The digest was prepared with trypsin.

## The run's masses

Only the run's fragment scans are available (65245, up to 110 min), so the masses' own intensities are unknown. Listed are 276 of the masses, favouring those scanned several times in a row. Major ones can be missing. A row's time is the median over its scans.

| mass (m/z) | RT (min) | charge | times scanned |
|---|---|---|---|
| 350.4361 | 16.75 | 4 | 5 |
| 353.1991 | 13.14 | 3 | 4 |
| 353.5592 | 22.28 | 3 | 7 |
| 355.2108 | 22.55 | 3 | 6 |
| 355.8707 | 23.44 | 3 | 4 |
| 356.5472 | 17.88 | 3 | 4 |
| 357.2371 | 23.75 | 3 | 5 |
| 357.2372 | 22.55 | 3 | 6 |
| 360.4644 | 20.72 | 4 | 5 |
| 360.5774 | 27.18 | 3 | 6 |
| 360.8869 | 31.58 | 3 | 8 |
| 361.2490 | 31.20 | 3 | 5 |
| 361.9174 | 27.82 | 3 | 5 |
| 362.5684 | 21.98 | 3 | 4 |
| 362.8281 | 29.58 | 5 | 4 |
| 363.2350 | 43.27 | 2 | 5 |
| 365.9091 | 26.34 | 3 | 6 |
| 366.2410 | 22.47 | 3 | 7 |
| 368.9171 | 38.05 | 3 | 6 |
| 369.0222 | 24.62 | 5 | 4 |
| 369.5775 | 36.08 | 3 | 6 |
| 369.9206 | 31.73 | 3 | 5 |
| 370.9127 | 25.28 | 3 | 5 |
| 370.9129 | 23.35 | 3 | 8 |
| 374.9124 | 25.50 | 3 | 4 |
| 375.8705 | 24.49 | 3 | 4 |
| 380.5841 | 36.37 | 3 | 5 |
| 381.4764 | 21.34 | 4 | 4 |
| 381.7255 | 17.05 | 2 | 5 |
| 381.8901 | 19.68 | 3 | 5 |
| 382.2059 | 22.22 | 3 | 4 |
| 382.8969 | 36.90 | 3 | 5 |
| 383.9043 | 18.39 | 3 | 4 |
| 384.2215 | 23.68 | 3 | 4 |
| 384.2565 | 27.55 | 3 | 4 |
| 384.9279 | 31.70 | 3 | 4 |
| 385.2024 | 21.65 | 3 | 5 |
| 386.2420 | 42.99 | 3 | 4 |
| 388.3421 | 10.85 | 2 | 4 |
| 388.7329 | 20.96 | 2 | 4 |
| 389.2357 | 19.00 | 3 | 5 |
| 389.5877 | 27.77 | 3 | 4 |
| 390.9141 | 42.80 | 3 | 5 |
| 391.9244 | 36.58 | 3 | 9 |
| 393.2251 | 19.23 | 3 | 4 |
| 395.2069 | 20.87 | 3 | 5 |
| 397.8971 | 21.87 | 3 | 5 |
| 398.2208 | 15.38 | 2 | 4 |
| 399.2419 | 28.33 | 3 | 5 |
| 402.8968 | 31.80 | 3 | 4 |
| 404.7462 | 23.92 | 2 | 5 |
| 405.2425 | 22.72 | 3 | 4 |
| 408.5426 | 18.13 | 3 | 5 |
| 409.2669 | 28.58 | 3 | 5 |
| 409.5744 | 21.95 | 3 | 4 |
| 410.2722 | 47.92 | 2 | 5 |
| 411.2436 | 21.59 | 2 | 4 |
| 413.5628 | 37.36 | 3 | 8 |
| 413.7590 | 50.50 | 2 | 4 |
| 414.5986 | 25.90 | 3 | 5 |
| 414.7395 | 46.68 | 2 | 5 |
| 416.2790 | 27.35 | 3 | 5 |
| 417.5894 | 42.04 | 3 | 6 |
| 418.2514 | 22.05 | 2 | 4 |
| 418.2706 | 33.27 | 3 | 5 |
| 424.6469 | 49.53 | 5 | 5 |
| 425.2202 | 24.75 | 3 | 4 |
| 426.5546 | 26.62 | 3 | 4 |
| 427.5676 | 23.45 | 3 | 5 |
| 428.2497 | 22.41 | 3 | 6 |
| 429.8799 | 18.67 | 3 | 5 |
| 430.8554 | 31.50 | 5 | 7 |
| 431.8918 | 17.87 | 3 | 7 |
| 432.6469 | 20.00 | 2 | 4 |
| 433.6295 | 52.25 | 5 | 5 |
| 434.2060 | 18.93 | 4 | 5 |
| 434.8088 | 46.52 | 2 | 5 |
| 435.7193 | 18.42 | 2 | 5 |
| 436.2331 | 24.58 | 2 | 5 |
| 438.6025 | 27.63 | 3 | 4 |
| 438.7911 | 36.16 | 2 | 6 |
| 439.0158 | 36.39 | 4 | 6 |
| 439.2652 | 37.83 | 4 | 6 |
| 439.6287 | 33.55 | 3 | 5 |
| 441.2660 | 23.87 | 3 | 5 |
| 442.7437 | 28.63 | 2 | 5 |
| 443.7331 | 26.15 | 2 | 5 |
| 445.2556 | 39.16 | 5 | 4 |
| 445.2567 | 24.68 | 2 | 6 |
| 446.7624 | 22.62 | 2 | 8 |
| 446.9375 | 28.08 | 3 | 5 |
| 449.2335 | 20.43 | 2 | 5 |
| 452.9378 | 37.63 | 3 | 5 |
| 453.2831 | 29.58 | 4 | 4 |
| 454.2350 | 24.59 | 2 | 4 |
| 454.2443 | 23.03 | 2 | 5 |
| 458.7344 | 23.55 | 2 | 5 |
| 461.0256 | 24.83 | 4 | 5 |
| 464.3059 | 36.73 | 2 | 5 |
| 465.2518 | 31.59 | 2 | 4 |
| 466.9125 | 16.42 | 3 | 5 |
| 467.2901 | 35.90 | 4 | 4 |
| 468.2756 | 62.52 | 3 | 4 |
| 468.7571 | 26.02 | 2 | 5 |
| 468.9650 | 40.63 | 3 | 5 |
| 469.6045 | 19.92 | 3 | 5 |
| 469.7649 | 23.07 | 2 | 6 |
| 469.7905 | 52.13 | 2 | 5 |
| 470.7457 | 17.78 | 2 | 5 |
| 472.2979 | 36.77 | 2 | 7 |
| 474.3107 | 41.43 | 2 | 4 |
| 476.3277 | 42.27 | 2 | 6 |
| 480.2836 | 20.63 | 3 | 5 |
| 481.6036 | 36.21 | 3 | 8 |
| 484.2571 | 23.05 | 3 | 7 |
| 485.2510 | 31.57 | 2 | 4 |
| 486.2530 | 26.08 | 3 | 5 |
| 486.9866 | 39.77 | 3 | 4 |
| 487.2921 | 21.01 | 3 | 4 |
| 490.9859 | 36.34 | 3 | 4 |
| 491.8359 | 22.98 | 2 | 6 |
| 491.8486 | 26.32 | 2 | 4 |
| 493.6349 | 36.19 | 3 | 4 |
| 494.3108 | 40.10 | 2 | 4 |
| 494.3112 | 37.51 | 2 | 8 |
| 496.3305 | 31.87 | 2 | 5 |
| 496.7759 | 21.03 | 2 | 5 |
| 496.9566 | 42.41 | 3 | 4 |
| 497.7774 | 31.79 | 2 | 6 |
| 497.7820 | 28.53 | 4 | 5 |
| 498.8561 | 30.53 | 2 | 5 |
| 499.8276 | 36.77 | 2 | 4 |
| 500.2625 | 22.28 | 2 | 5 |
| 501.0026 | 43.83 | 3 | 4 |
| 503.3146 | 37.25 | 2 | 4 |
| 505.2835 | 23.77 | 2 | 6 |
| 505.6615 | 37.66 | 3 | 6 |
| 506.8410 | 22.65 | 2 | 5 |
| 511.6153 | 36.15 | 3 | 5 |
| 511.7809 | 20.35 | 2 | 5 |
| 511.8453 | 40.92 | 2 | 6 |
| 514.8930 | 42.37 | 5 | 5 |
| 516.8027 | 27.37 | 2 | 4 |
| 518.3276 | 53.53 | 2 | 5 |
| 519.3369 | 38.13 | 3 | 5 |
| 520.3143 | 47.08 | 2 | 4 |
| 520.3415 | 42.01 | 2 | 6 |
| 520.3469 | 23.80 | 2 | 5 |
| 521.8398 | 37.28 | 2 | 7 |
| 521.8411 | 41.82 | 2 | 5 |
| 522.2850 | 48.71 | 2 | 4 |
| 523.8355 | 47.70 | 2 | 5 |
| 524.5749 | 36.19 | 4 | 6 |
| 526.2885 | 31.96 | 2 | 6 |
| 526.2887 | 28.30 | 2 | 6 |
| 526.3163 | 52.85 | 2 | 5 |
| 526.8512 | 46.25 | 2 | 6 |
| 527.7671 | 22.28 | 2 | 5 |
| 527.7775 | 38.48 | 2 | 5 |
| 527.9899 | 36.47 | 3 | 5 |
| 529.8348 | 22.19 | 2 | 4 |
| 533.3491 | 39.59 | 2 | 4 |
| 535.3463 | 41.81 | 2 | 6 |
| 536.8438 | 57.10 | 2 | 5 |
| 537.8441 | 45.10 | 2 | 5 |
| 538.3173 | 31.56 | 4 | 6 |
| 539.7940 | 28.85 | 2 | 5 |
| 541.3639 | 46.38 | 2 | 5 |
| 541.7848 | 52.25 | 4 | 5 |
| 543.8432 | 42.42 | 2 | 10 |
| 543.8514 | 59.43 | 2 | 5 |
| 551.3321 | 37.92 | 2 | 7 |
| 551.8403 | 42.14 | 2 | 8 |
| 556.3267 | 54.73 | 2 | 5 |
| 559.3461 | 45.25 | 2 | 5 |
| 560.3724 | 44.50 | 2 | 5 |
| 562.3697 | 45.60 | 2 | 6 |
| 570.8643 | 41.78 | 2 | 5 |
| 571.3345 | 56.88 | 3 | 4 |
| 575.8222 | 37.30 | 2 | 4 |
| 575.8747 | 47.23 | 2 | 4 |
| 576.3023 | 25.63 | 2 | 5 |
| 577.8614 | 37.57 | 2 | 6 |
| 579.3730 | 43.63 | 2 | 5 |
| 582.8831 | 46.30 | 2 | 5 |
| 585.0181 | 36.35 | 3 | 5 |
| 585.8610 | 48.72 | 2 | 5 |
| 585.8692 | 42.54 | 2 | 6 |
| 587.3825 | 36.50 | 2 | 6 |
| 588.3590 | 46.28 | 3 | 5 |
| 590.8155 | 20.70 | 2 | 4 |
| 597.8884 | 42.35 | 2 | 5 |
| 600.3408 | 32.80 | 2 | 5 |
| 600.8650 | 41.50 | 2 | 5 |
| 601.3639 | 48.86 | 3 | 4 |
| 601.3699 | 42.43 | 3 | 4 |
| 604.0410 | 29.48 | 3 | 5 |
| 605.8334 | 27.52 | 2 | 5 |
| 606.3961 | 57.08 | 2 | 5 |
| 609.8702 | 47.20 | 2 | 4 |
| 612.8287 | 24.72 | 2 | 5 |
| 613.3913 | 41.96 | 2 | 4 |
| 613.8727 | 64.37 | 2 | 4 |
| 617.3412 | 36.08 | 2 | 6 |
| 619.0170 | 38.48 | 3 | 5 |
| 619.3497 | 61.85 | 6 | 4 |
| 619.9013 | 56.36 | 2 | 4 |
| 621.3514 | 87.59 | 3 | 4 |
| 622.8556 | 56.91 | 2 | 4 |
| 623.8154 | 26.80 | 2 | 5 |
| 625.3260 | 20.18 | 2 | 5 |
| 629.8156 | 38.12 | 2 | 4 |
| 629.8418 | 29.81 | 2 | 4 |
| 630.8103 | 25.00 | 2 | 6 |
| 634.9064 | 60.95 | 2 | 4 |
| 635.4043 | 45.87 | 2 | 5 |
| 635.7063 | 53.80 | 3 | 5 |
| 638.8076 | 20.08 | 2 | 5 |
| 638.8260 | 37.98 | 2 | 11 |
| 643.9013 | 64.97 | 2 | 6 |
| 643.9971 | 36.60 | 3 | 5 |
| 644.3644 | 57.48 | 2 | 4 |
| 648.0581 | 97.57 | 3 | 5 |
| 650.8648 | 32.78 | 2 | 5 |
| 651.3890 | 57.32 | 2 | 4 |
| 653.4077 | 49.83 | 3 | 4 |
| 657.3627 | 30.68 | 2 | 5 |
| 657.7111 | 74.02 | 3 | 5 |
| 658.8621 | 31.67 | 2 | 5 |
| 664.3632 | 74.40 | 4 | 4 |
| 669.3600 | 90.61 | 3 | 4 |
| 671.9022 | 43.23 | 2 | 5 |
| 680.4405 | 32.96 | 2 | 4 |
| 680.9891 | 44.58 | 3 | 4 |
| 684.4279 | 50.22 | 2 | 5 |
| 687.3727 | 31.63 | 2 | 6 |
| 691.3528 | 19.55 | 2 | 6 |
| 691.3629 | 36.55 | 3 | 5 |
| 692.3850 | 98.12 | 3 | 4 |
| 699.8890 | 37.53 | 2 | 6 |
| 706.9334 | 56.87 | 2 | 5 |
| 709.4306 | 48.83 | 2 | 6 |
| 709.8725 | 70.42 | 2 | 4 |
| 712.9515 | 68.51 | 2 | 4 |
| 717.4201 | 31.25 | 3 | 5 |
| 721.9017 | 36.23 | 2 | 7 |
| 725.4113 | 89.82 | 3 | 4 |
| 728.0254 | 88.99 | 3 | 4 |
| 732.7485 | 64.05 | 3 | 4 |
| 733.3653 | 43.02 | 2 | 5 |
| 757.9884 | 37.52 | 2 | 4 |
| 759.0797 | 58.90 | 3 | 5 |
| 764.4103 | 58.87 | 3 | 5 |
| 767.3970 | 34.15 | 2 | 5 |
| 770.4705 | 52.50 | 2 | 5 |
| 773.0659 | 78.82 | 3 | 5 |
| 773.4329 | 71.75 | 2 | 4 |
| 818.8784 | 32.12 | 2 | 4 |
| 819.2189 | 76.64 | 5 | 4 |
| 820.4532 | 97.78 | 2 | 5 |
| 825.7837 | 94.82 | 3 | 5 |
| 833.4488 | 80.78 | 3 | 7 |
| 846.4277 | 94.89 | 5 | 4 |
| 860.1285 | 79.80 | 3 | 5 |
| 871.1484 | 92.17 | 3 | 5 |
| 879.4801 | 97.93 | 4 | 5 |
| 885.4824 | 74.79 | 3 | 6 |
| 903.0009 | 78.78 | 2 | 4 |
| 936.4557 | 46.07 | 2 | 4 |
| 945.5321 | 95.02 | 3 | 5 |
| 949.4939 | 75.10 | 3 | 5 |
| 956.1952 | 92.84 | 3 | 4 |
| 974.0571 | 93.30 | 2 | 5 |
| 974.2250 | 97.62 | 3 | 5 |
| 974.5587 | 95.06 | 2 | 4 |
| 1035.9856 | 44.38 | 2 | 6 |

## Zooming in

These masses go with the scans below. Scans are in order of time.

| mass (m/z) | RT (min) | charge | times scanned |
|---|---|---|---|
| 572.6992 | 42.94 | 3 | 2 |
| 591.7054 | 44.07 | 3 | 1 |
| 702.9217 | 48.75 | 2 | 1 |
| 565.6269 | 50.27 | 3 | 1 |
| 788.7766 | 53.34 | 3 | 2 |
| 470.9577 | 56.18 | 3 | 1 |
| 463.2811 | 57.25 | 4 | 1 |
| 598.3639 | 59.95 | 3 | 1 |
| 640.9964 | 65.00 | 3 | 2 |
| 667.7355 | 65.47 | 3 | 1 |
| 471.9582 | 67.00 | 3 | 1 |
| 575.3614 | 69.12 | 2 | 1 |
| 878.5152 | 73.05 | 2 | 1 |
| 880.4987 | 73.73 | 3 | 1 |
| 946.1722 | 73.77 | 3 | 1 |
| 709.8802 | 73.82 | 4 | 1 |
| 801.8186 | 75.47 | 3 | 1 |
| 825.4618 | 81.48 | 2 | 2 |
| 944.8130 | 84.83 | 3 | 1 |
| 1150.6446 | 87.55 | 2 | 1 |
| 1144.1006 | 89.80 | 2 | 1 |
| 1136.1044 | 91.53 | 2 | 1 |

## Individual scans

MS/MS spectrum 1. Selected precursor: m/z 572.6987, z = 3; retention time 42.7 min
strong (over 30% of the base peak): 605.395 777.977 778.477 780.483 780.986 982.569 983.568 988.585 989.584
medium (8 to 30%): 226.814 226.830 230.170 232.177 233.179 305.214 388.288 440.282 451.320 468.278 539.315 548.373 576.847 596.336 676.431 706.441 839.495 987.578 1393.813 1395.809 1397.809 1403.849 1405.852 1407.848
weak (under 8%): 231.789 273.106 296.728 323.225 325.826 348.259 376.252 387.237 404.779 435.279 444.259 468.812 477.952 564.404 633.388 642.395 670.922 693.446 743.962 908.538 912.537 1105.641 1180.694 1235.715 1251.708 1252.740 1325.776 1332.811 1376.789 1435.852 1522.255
Marked peaks: 305.21: whole tag; 348.26: a1; 376.25: b1; 404.78: b2²⁺; 451.32: y1; 468.81: b3²⁺; 564.40: y2; 576.85: b5²⁺; 633.39: b6²⁺; 670.92: y6²⁺; 693.45: y3; 780.48: y4; 908.54: y5
Best match: [+304.2071]-AK[+304.2071]QSELK[+304.2071] (0.90)

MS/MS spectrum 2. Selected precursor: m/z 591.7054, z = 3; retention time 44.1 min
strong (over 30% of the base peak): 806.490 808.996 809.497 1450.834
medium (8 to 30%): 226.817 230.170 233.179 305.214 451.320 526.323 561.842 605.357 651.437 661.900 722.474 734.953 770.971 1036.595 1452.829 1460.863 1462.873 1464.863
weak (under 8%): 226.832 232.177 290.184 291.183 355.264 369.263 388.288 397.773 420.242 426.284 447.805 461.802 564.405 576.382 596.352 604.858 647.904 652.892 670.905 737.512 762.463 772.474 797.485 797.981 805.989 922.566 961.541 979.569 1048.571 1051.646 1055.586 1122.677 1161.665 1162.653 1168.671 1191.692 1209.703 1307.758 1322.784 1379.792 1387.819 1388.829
Marked peaks: 305.21: whole tag; 369.26: b1²⁺; 397.77: b2²⁺; 426.28: b3²⁺; 451.32: y1; 461.80: b4²⁺; 526.32: b5²⁺; 561.84: b6²⁺; 564.41: y2; 596.35: b7-H2O²⁺; 605.36: b7²⁺; 651.44: y3; 652.89: b8-H2O²⁺; 661.90: b8²⁺; 722.47: y4; 737.51: b1; 979.57: y7; 1036.60: y8; 1051.65: b5; 1122.68: b6; 1191.69: b7-H2O; 1209.70: b7; 1322.78: b8
Best match: [+304.2071]-K[+304.2071]GGAEASIK[+304.2071] (0.99)

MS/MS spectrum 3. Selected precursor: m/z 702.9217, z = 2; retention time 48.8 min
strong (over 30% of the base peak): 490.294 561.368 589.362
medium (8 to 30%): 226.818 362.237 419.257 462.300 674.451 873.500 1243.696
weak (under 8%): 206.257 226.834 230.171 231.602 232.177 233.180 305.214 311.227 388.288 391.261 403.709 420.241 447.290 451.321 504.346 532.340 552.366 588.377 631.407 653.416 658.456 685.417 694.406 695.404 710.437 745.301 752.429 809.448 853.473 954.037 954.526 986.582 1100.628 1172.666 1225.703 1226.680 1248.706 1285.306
Marked peaks: 305.21: whole tag; 391.26: a1; 419.26: b1; 451.32: y1; 504.35: a2; 532.34: b2; 552.37: y2; 653.42: y3; 694.41: precursor-NH3²⁺; 695.40: b3; 710.44: y4; 752.43: b4; 853.47: b5; 873.50: y5; 954.53: b6; 986.58: y6
Best match: [+304.2071]-NIYGTTK[+304.2071] (0.99)

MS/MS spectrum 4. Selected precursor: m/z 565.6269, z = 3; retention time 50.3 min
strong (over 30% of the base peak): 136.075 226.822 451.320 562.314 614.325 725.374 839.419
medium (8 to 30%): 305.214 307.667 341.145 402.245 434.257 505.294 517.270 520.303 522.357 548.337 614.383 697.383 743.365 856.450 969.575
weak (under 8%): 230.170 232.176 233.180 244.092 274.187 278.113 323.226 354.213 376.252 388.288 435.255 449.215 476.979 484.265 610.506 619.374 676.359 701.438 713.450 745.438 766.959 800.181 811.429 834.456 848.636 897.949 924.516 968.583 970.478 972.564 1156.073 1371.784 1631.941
Marked peaks: 136.08: immonium Y; 244.09: DQ internal; 274.19: y2; 278.11: YN internal; 305.21: whole tag; 307.67: y5²⁺; 341.15: PDQ internal; 402.25: y3; 434.26: b1; 505.29: b2; 517.27: y4; 562.31: b3; 614.33: y5; 697.38: a4; 725.37: b4; 743.37: y6; 811.43: a5; 839.42: b5; 856.45: y7
Best match: [+304.2071]-EAGYNIEPDQVR (0.99)

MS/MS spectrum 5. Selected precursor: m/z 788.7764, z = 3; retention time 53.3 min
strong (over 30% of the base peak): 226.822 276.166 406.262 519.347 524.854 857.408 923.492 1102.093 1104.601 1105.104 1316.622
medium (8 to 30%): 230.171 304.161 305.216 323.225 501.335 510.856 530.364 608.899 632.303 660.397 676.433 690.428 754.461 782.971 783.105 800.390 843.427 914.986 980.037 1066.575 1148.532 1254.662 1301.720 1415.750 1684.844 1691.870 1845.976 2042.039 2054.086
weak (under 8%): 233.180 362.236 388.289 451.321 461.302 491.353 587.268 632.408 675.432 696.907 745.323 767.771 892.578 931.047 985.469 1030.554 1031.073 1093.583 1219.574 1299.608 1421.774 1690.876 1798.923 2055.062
Marked peaks: 304.16: y2; 305.22: whole tag; 406.26: b1; 491.35: a2; 501.34: b2-H2O; 519.35: b2; 524.85: b4²⁺; 530.36: PK[+304.2071] internal; 608.90: b6²⁺; 632.30: y6; 690.43: b7²⁺; 754.46: b8²⁺; 782.97: b9²⁺; 783.11: precursor-NH3³⁺; 800.39: y8; 857.41: y9; 914.99: y15-NH3²⁺; 923.49: y15²⁺; 931.05: b13²⁺; 980.04: y16²⁺; 985.47: y10; 1148.53: y11; 1219.57: y12; 1299.61: y13-NH3; 1316.62: y13; 1845.98: y15
Best match: [+304.2071]-TIPK[+304.2071]PAYQGPAGAAEER (0.99)

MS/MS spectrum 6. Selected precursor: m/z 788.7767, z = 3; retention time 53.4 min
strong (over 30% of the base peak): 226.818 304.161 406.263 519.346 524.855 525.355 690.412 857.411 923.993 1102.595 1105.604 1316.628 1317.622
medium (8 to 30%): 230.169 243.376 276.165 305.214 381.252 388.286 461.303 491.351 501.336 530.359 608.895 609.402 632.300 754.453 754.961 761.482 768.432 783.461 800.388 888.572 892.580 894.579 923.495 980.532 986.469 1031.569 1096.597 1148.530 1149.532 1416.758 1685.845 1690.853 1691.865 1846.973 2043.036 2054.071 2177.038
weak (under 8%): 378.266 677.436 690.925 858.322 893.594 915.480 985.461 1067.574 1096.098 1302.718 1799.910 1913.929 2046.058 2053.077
The same precursor as scan 5 and at about the same time. The peaks in common include scan 5's y2, y6, y8, y9, y10, y11, y13 and y15²⁺.
Marked peaks: 304.16: y2; 305.21: whole tag; 378.27: a1; 406.26: b1; 491.35: a2; 501.34: b2-H2O; 519.35: b2; 524.86: b4²⁺; 525.36: b4²⁺ isotope; 608.90: b6²⁺; 609.40: b6²⁺ isotope; 632.30: y6; 754.45: b8²⁺; 754.96: b8²⁺ isotope; 800.39: y8; 857.41: y9; 923.50: y15²⁺; 985.46: y10; 1148.53: y11; 1149.53: y11 isotope; 1316.63: y13; 1317.62: y13 isotope
Best match: [+304.2071]-TIPK[+304.2071]PAYQGPAGAAEER (0.99)

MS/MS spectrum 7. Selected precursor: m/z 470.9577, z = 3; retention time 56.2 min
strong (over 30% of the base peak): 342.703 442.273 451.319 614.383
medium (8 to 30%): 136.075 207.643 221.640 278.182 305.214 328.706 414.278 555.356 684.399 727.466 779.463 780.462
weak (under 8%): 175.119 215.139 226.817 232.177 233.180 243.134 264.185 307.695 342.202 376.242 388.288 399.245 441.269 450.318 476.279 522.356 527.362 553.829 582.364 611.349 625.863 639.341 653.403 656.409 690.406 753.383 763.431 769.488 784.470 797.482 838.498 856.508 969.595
Marked peaks: none made
Best match: unassigned

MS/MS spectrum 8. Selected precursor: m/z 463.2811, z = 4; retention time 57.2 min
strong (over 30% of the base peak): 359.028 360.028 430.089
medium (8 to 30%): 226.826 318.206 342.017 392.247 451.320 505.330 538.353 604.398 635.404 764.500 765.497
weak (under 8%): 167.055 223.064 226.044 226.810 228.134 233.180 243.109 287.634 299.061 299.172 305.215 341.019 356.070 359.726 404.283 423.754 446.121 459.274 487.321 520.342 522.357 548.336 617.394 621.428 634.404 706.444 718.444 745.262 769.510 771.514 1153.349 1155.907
Marked peaks: 299.17: QAV internal; 305.22: whole tag; 318.21: y3²⁺; 392.25: b1; 451.32: y1; 487.32: b2-H2O; 505.33: b2; 520.34: y2-H2O; 538.35: y2; 604.40: b3; 617.39: y3-H2O; 635.40: y3; 706.44: y4; 718.44: b4
Best match: [+304.2071]-SLVNQAVQAPSK[+304.2071] (0.99)

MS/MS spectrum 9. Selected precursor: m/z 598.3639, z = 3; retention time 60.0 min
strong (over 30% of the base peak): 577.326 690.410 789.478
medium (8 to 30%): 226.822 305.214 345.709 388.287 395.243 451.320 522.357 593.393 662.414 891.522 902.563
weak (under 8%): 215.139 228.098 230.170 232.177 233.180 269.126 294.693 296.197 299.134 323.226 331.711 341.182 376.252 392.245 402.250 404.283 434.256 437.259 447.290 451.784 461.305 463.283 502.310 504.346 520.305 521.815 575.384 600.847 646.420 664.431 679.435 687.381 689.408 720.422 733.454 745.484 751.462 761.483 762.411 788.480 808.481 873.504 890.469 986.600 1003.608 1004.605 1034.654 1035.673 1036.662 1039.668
Marked peaks: none made
Best match: unidentified

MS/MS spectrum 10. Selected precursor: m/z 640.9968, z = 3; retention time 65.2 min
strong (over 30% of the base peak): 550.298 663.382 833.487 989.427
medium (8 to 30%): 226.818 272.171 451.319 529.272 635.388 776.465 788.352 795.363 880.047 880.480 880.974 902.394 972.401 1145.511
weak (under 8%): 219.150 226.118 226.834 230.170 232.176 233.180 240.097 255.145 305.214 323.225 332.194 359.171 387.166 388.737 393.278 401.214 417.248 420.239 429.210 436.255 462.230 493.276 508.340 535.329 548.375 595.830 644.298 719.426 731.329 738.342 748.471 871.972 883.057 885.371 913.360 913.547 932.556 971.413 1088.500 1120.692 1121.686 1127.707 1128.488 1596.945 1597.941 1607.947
Marked peaks: 255.15: y2-NH3; 272.17: y2; 305.21: whole tag; 401.21: y3; 436.26: b1; 493.28: b2; 529.27: y4; 550.30: b3; 635.39: a4; 644.30: y5; 663.38: b4; 731.33: y6; 748.47: a5; 776.47: b5; 788.35: y7; 833.49: b6; 885.37: y8-NH3; 902.39: y8; 932.56: b7; 971.41: y9-H2O; 972.40: y9-NH3; 989.43: y9; 1088.50: y10; 1128.49: y11-NH3; 1145.51: y11
Best match: [+304.2071]-MGGLLGVSNGSDQEPR (0.99)

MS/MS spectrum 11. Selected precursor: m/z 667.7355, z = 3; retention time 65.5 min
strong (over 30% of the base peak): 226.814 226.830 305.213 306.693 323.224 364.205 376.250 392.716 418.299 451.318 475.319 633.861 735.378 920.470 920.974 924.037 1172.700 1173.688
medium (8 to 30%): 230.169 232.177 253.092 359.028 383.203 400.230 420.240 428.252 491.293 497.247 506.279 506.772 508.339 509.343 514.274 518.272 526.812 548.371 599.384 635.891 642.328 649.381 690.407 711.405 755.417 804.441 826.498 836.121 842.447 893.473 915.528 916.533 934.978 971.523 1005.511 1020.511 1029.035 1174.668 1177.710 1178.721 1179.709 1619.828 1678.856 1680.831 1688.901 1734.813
Marked peaks: none made
Best match: no peptide assigned

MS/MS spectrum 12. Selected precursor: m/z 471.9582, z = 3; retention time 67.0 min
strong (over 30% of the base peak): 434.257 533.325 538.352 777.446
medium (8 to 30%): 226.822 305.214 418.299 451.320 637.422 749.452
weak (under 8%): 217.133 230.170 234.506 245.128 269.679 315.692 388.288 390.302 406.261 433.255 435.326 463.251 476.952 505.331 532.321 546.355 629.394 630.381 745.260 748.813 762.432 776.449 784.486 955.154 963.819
Marked peaks: 217.13: PF-CO internal; 245.13: PF internal; 269.68: y2²⁺; 305.21: whole tag; 406.26: a1; 434.26: b1; 451.32: y1; 505.33: a2; 533.33: b2; 538.35: y2; 630.38: b3; 637.42: y3; 749.45: a4; 777.45: b4; 784.49: y4
Best match: [+304.2071]-EVPFVSK[+304.2071] (0.99)

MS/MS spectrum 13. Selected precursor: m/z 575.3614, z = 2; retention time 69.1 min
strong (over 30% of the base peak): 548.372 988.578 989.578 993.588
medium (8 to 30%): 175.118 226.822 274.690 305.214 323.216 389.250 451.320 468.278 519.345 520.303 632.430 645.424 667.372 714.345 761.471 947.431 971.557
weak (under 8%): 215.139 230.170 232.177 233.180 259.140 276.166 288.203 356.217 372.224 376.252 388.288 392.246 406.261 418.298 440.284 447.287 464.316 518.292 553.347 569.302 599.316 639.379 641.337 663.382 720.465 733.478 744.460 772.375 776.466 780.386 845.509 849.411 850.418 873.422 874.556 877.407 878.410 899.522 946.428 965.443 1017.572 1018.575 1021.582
Marked peaks: 175.12: y1; 259.14: y2-NH3; 276.17: y2; 305.21: whole tag; 372.22: y3-NH3; 389.25: y3; 406.26: b1; 518.29: y4; 519.35: b2; 632.43: b3; 733.48: a4; 744.46: y6; 761.47: b4; 874.56: b5
Best match: [+304.2071]-TLLELTR (0.85); else anything else (0.15)

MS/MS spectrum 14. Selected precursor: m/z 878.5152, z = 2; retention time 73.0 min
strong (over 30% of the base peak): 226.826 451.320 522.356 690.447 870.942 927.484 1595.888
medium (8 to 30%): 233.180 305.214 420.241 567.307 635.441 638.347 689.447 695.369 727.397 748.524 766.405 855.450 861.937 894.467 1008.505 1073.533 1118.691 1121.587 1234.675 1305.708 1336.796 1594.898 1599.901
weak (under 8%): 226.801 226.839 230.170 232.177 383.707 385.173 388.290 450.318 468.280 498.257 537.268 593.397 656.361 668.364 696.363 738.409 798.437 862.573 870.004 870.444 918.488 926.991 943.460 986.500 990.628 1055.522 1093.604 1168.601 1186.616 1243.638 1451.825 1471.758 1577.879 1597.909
Marked peaks: 305.21: whole tag; 420.24: b1; 451.32: y1; 522.36: y2; 567.31: b2; 635.44: y3; 638.35: b3; 695.37: b4; 738.41: a5; 748.52: y4; 766.41: b5; 862.57: y5; 870.00: precursor-NH3²⁺; 894.47: b6; 990.63: y6; 1008.51: b7; 1118.69: y8; 1121.59: b8; 1234.68: b9; 1305.71: b10; 1336.80: y10
Best match: [+304.2071]-DFAGAQNLLAK[+304.2071] (0.99)

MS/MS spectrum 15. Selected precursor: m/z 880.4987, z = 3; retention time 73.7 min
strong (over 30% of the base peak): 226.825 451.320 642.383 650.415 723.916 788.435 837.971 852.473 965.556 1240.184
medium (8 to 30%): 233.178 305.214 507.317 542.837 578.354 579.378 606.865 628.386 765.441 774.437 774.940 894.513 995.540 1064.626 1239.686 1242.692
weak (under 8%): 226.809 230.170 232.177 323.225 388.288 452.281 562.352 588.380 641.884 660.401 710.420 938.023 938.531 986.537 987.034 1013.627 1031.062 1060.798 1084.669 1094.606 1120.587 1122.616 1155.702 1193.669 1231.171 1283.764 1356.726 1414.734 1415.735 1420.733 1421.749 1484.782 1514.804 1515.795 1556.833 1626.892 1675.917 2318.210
Marked peaks: 305.21: whole tag; 451.32: y1; 452.28: b1; 507.32: b3²⁺; 542.84: b4²⁺; 562.35: y2-NH3; 578.35: b5²⁺; 579.38: y2; 606.87: b6²⁺; 642.38: b7²⁺; 650.42: y3; 723.92: b8²⁺; 765.44: y4; 788.44: b9²⁺; 837.97: b10²⁺; 852.47: y5; 894.51: b11²⁺; 938.02: b12²⁺; 938.53: b12²⁺ isotope; 965.56: y6; 986.54: b13-H2O²⁺; 987.03: b13-NH3²⁺; 995.54: b13²⁺; 1013.63: b3; 1031.06: b14²⁺; 1064.63: y7; 1084.67: b4; 1094.61: y15²⁺; 1155.70: b5; 1193.67: y8; 1283.76: b7; 1356.73: y9; 1484.78: y11
Best match: [+304.2071]-FK[+304.2071]EAAGAYEVLSDAQK[+304.2071] (0.99)

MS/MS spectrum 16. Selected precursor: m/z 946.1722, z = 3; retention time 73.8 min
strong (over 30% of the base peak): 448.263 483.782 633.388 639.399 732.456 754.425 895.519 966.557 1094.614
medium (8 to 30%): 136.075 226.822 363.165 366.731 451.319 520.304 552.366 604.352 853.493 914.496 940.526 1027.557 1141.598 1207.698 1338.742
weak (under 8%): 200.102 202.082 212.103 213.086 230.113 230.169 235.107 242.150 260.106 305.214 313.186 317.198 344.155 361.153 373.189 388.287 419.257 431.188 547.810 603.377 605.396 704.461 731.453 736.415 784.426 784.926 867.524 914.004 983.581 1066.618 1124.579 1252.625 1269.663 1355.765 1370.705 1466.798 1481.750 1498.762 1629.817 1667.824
Marked peaks: 136.08: immonium Y; 200.10: AQ internal; 202.08: NS internal; 212.10: QT-H2O internal; 230.11: QT internal; 235.11: YA internal; 242.15: QL internal; 260.11: MQ internal; 305.21: whole tag; 313.19: AQL internal; 344.16: TQN internal; 361.15: MQT internal; 363.17: YAQ internal; 373.19: QLM internal; 419.26: b1; 431.19: TQNS internal; 451.32: y1; 520.30: b2; 552.37: y2; 605.40: a3; 633.39: b3; 639.40: y3; 704.46: a4; 732.46: b4; 736.42: y4-H2O; 754.43: y4; 853.49: y5; 867.52: a5; 895.52: b5; 940.53: y6; 966.56: b6; 1027.56: y7; 1066.62: a7; 1094.61: b7; 1124.58: y8-NH3; 1141.60: y8; 1207.70: b8; 1252.63: y9-NH3; 1269.66: y9; 1338.74: b9; 1370.71: y10; 1466.80: b10; 1481.75: y11-NH3; 1498.76: y11; 1629.82: y12
Best match: [+304.2071]-NTLVYAQLMQTQNSSVDSTK[+304.2071] (0.99)

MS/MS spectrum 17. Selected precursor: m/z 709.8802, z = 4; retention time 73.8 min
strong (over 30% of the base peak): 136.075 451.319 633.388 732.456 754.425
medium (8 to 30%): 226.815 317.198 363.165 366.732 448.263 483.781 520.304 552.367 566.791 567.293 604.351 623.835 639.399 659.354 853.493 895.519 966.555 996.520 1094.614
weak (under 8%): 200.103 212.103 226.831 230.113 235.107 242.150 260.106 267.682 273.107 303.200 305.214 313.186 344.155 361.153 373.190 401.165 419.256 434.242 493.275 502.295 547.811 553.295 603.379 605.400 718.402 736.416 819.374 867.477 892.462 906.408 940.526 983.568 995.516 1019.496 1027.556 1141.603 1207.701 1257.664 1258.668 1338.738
The same neutral mass as scan 16, in a different charge state and at about the same time. Shared peaks include that scan's y1, y2, y3, y4, y5, y6, y7 and y8.
Marked peaks: 136.08: immonium Y; 200.10: AQ internal; 212.10: QT-H2O internal; 230.11: QT internal; 235.11: YA internal; 242.15: QL internal; 260.11: MQ internal; 267.68: y2-H2O²⁺; 305.21: whole tag; 313.19: AQL internal; 344.16: TQN internal; 361.15: MQT internal; 363.17: YAQ internal; 373.19: QLM internal; 419.26: b1; 451.32: y1; 502.30: b2-H2O; 520.30: b2; 552.37: y2; 633.39: b3; 639.40: y3; 732.46: b4; 736.42: y4-H2O; 754.43: y4; 853.49: y5; 895.52: b5; 940.53: y6; 966.56: b6; 1027.56: y7; 1094.61: b7; 1141.60: y8; 1207.70: b8; 1338.74: b9
Best match: [+304.2071]-NTLVYAQLMQTQNSSVDSTK[+304.2071] (0.99)

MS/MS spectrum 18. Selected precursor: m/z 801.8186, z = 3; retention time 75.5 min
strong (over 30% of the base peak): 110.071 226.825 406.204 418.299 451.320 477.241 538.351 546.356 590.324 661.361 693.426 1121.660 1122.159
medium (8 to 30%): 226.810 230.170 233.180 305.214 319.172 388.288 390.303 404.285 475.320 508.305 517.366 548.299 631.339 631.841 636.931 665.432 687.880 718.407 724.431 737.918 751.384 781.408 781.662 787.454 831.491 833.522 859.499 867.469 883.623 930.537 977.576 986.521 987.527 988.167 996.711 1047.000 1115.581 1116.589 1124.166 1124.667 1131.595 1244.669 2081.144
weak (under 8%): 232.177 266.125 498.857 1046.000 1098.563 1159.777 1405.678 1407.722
Marked peaks: 305.21: whole tag; 451.32: y1; 498.86: y3²⁺; 548.30: b2; 636.93: y5²⁺; 718.41: b4; 831.49: b5; 883.62: y2; 996.71: y3; 1131.60: b8; 1159.78: y4; 1244.67: b9
Best match: [+304.2071]-NELGINADLYLK[+304.2071]K[+304.2071] (0.90)

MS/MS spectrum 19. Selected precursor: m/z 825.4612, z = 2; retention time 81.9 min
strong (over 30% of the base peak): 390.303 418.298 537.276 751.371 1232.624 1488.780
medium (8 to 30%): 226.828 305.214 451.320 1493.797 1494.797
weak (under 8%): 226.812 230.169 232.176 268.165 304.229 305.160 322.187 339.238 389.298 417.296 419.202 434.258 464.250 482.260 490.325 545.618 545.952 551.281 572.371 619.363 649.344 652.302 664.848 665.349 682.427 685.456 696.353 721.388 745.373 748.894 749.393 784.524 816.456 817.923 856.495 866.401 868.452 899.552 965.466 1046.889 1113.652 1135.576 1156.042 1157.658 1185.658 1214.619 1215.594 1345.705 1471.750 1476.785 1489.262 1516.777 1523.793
Marked peaks: 268.17: PGL internal; 305.16: y2-NH3; 305.21: whole tag; 322.19: y2; 390.30: a1; 418.30: b1; 419.20: y3-NH3; 482.26: PGLVD internal; 537.28: y4; 572.37: b3; 652.30: y5; 685.46: b4; 751.37: y6; 784.52: b5; 816.46: precursor-H2O²⁺; 866.40: y7; 899.55: b6; 965.47: y8; 1113.65: b8; 1135.58: y10; 1214.62: y11-H2O; 1215.59: y11-NH3; 1232.62: y11
Best match: [+304.2071]-IPGLVDVDTNFR (0.99)

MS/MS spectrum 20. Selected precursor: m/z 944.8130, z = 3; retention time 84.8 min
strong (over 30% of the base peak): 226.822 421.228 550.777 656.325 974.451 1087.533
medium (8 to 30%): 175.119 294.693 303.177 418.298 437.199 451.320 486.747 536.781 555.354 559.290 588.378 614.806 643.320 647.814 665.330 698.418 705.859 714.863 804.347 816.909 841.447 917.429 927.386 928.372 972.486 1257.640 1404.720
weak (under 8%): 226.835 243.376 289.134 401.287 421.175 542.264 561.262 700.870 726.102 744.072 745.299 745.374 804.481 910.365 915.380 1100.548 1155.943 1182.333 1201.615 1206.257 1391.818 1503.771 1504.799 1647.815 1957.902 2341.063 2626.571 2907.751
Marked peaks: 175.12: y1; 303.18: y2; 418.30: b1; 421.23: b5²⁺; 486.75: b6²⁺; 542.26: b7-NH3²⁺; 550.78: b7²⁺; 555.35: b2; 561.26: y4; 614.81: b8²⁺; 656.33: b9-H2O²⁺; 665.33: b9²⁺; 705.86: b10-H2O²⁺; 714.86: b10²⁺; 804.35: y6; 816.91: b12²⁺; 841.45: b5; 917.43: y7; 972.49: b6; 974.45: y8; 1087.53: y9; 1100.55: b7; 1257.64: y11; 1404.72: y12; 1503.77: y13
Best match: [+304.2071]-IHNGDMQQTVFGILGINEEEQR (0.99)

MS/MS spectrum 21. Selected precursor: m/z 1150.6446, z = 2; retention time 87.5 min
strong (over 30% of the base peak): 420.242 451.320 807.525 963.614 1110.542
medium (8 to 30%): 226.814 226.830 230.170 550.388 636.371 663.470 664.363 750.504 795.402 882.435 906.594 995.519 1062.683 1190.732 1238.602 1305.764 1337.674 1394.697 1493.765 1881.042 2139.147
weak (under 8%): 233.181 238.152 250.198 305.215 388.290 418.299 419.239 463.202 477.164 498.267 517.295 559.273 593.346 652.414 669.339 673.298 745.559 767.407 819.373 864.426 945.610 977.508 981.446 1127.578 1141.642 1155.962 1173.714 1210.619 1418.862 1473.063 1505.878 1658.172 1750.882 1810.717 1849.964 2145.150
Marked peaks: 305.22: whole tag; 420.24: b1; 451.32: y1; 463.20: PFMS internal; 517.30: b2; 550.39: y2; 636.37: a3; 663.47: y3; 664.36: b3; 750.50: y4; 767.41: a4; 795.40: b4; 807.53: y5; 864.43: b5-H2O; 882.44: b5; 906.59: y6; 945.61: y7-H2O; 963.61: y7; 977.51: b6-H2O; 995.52: b6; 1062.68: y8; 1110.54: b7; 1141.64: precursor-H2O²⁺; 1173.71: y9-NH3; 1190.73: y9; 1238.60: b8; 1305.76: y10; 1337.67: b9; 1394.70: b10; 1418.86: y11; 1493.77: b11; 1505.88: y12; 1750.88: b14; 1849.96: b15; 1881.04: y15
Best match: [+304.2071]-DPFMSIDQVGVGSLVK[+304.2071] (0.99)

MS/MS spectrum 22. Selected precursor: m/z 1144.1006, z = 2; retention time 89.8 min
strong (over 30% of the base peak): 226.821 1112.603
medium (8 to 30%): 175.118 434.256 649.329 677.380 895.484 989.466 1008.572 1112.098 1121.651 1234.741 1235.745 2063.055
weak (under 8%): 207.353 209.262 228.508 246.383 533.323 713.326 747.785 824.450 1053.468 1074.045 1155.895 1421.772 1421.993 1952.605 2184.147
Marked peaks: 175.12: y1; 434.26: b1; 533.32: b2; 649.33: y5-CH4SO; 677.38: b4; 713.33: y5; 824.45: b5; 895.48: b6; 989.47: y8-CH4SO; 1008.57: b7; 1053.47: y8; 1112.10: precursor-CH4SO²⁺; 1121.65: b8; 1234.74: b9; 1235.75: b9 isotope
Best match: [+304.2071]-EVGSFALLIPQDLYM[+15.9949]DR (0.99)

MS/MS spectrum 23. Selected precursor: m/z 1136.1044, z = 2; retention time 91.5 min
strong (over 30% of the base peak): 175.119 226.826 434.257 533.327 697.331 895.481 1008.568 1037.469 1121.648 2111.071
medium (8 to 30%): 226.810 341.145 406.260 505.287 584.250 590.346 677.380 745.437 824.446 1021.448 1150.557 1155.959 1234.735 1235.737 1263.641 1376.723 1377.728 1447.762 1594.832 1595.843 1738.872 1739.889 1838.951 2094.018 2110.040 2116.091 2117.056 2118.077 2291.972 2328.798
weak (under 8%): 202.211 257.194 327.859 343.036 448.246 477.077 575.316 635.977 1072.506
Relative to scan 22, this peptide measures about 15.99 Da lighter. Shared peaks include scan 22's b2, b4, b5, b6, b7, b8, b9 and y1. Shifted by that mass: that scan's y5 to 697.33, y8 to 1037.47.
Marked peaks: 175.12: y1; 341.15: PQD internal; 406.26: a1; 434.26: b1; 533.33: b2; 584.25: y4; 590.35: b3; 677.38: b4; 697.33: y5; 824.45: b5; 895.48: b6; 1008.57: b7; 1037.47: y8; 1121.65: b8; 1150.56: y9; 1234.74: b9; 1235.74: b9 isotope; 1263.64: y10; 1376.72: y11; 1447.76: y12; 1594.83: y13; 1595.84: y13 isotope; 1738.87: y15; 1739.89: y15 isotope
Best match: [+304.2071]-EVGSFALLIPQDLYMDR (0.99)

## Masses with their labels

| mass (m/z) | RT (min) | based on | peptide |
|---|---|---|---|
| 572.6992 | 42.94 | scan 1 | [+304.2071]-AK[+304.2071]QSELK[+304.2071] |
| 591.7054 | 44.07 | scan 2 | [+304.2071]-K[+304.2071]GGAEASIK[+304.2071] |
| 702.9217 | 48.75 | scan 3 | [+304.2071]-NIYGTTK[+304.2071] |
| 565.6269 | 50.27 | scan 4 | [+304.2071]-EAGYNIEPDQVR |
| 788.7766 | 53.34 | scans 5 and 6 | [+304.2071]-TIPK[+304.2071]PAYQGPAGAAEER |
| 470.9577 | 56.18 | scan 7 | unassigned |
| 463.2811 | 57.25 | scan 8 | [+304.2071]-SLVNQAVQAPSK[+304.2071] |
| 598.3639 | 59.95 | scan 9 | unassigned |
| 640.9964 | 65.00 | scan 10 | [+304.2071]-MGGLLGVSNGSDQEPR |
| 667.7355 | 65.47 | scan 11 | unassigned |
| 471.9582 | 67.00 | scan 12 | [+304.2071]-EVPFVSK[+304.2071] |
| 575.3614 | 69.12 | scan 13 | [+304.2071]-TLLELTR |
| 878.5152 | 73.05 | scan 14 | [+304.2071]-DFAGAQNLLAK[+304.2071] |
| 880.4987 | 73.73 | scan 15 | [+304.2071]-FK[+304.2071]EAAGAYEVLSDAQK[+304.2071] |
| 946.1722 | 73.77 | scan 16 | [+304.2071]-NTLVYAQLMQTQNSSVDSTK[+304.2071] |
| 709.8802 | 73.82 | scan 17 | [+304.2071]-NTLVYAQLMQTQNSSVDSTK[+304.2071] |
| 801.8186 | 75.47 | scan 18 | [+304.2071]-NELGINADLYLK[+304.2071]K[+304.2071] |
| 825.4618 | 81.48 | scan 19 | [+304.2071]-IPGLVDVDTNFR |
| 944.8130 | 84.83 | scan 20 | [+304.2071]-IHNGDMQQTVFGILGINEEEQR |
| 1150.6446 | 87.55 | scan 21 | [+304.2071]-DPFMSIDQVGVGSLVK[+304.2071] |
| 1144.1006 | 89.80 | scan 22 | [+304.2071]-EVGSFALLIPQDLYM[+15.9949]DR |
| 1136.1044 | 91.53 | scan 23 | [+304.2071]-EVGSFALLIPQDLYMDR |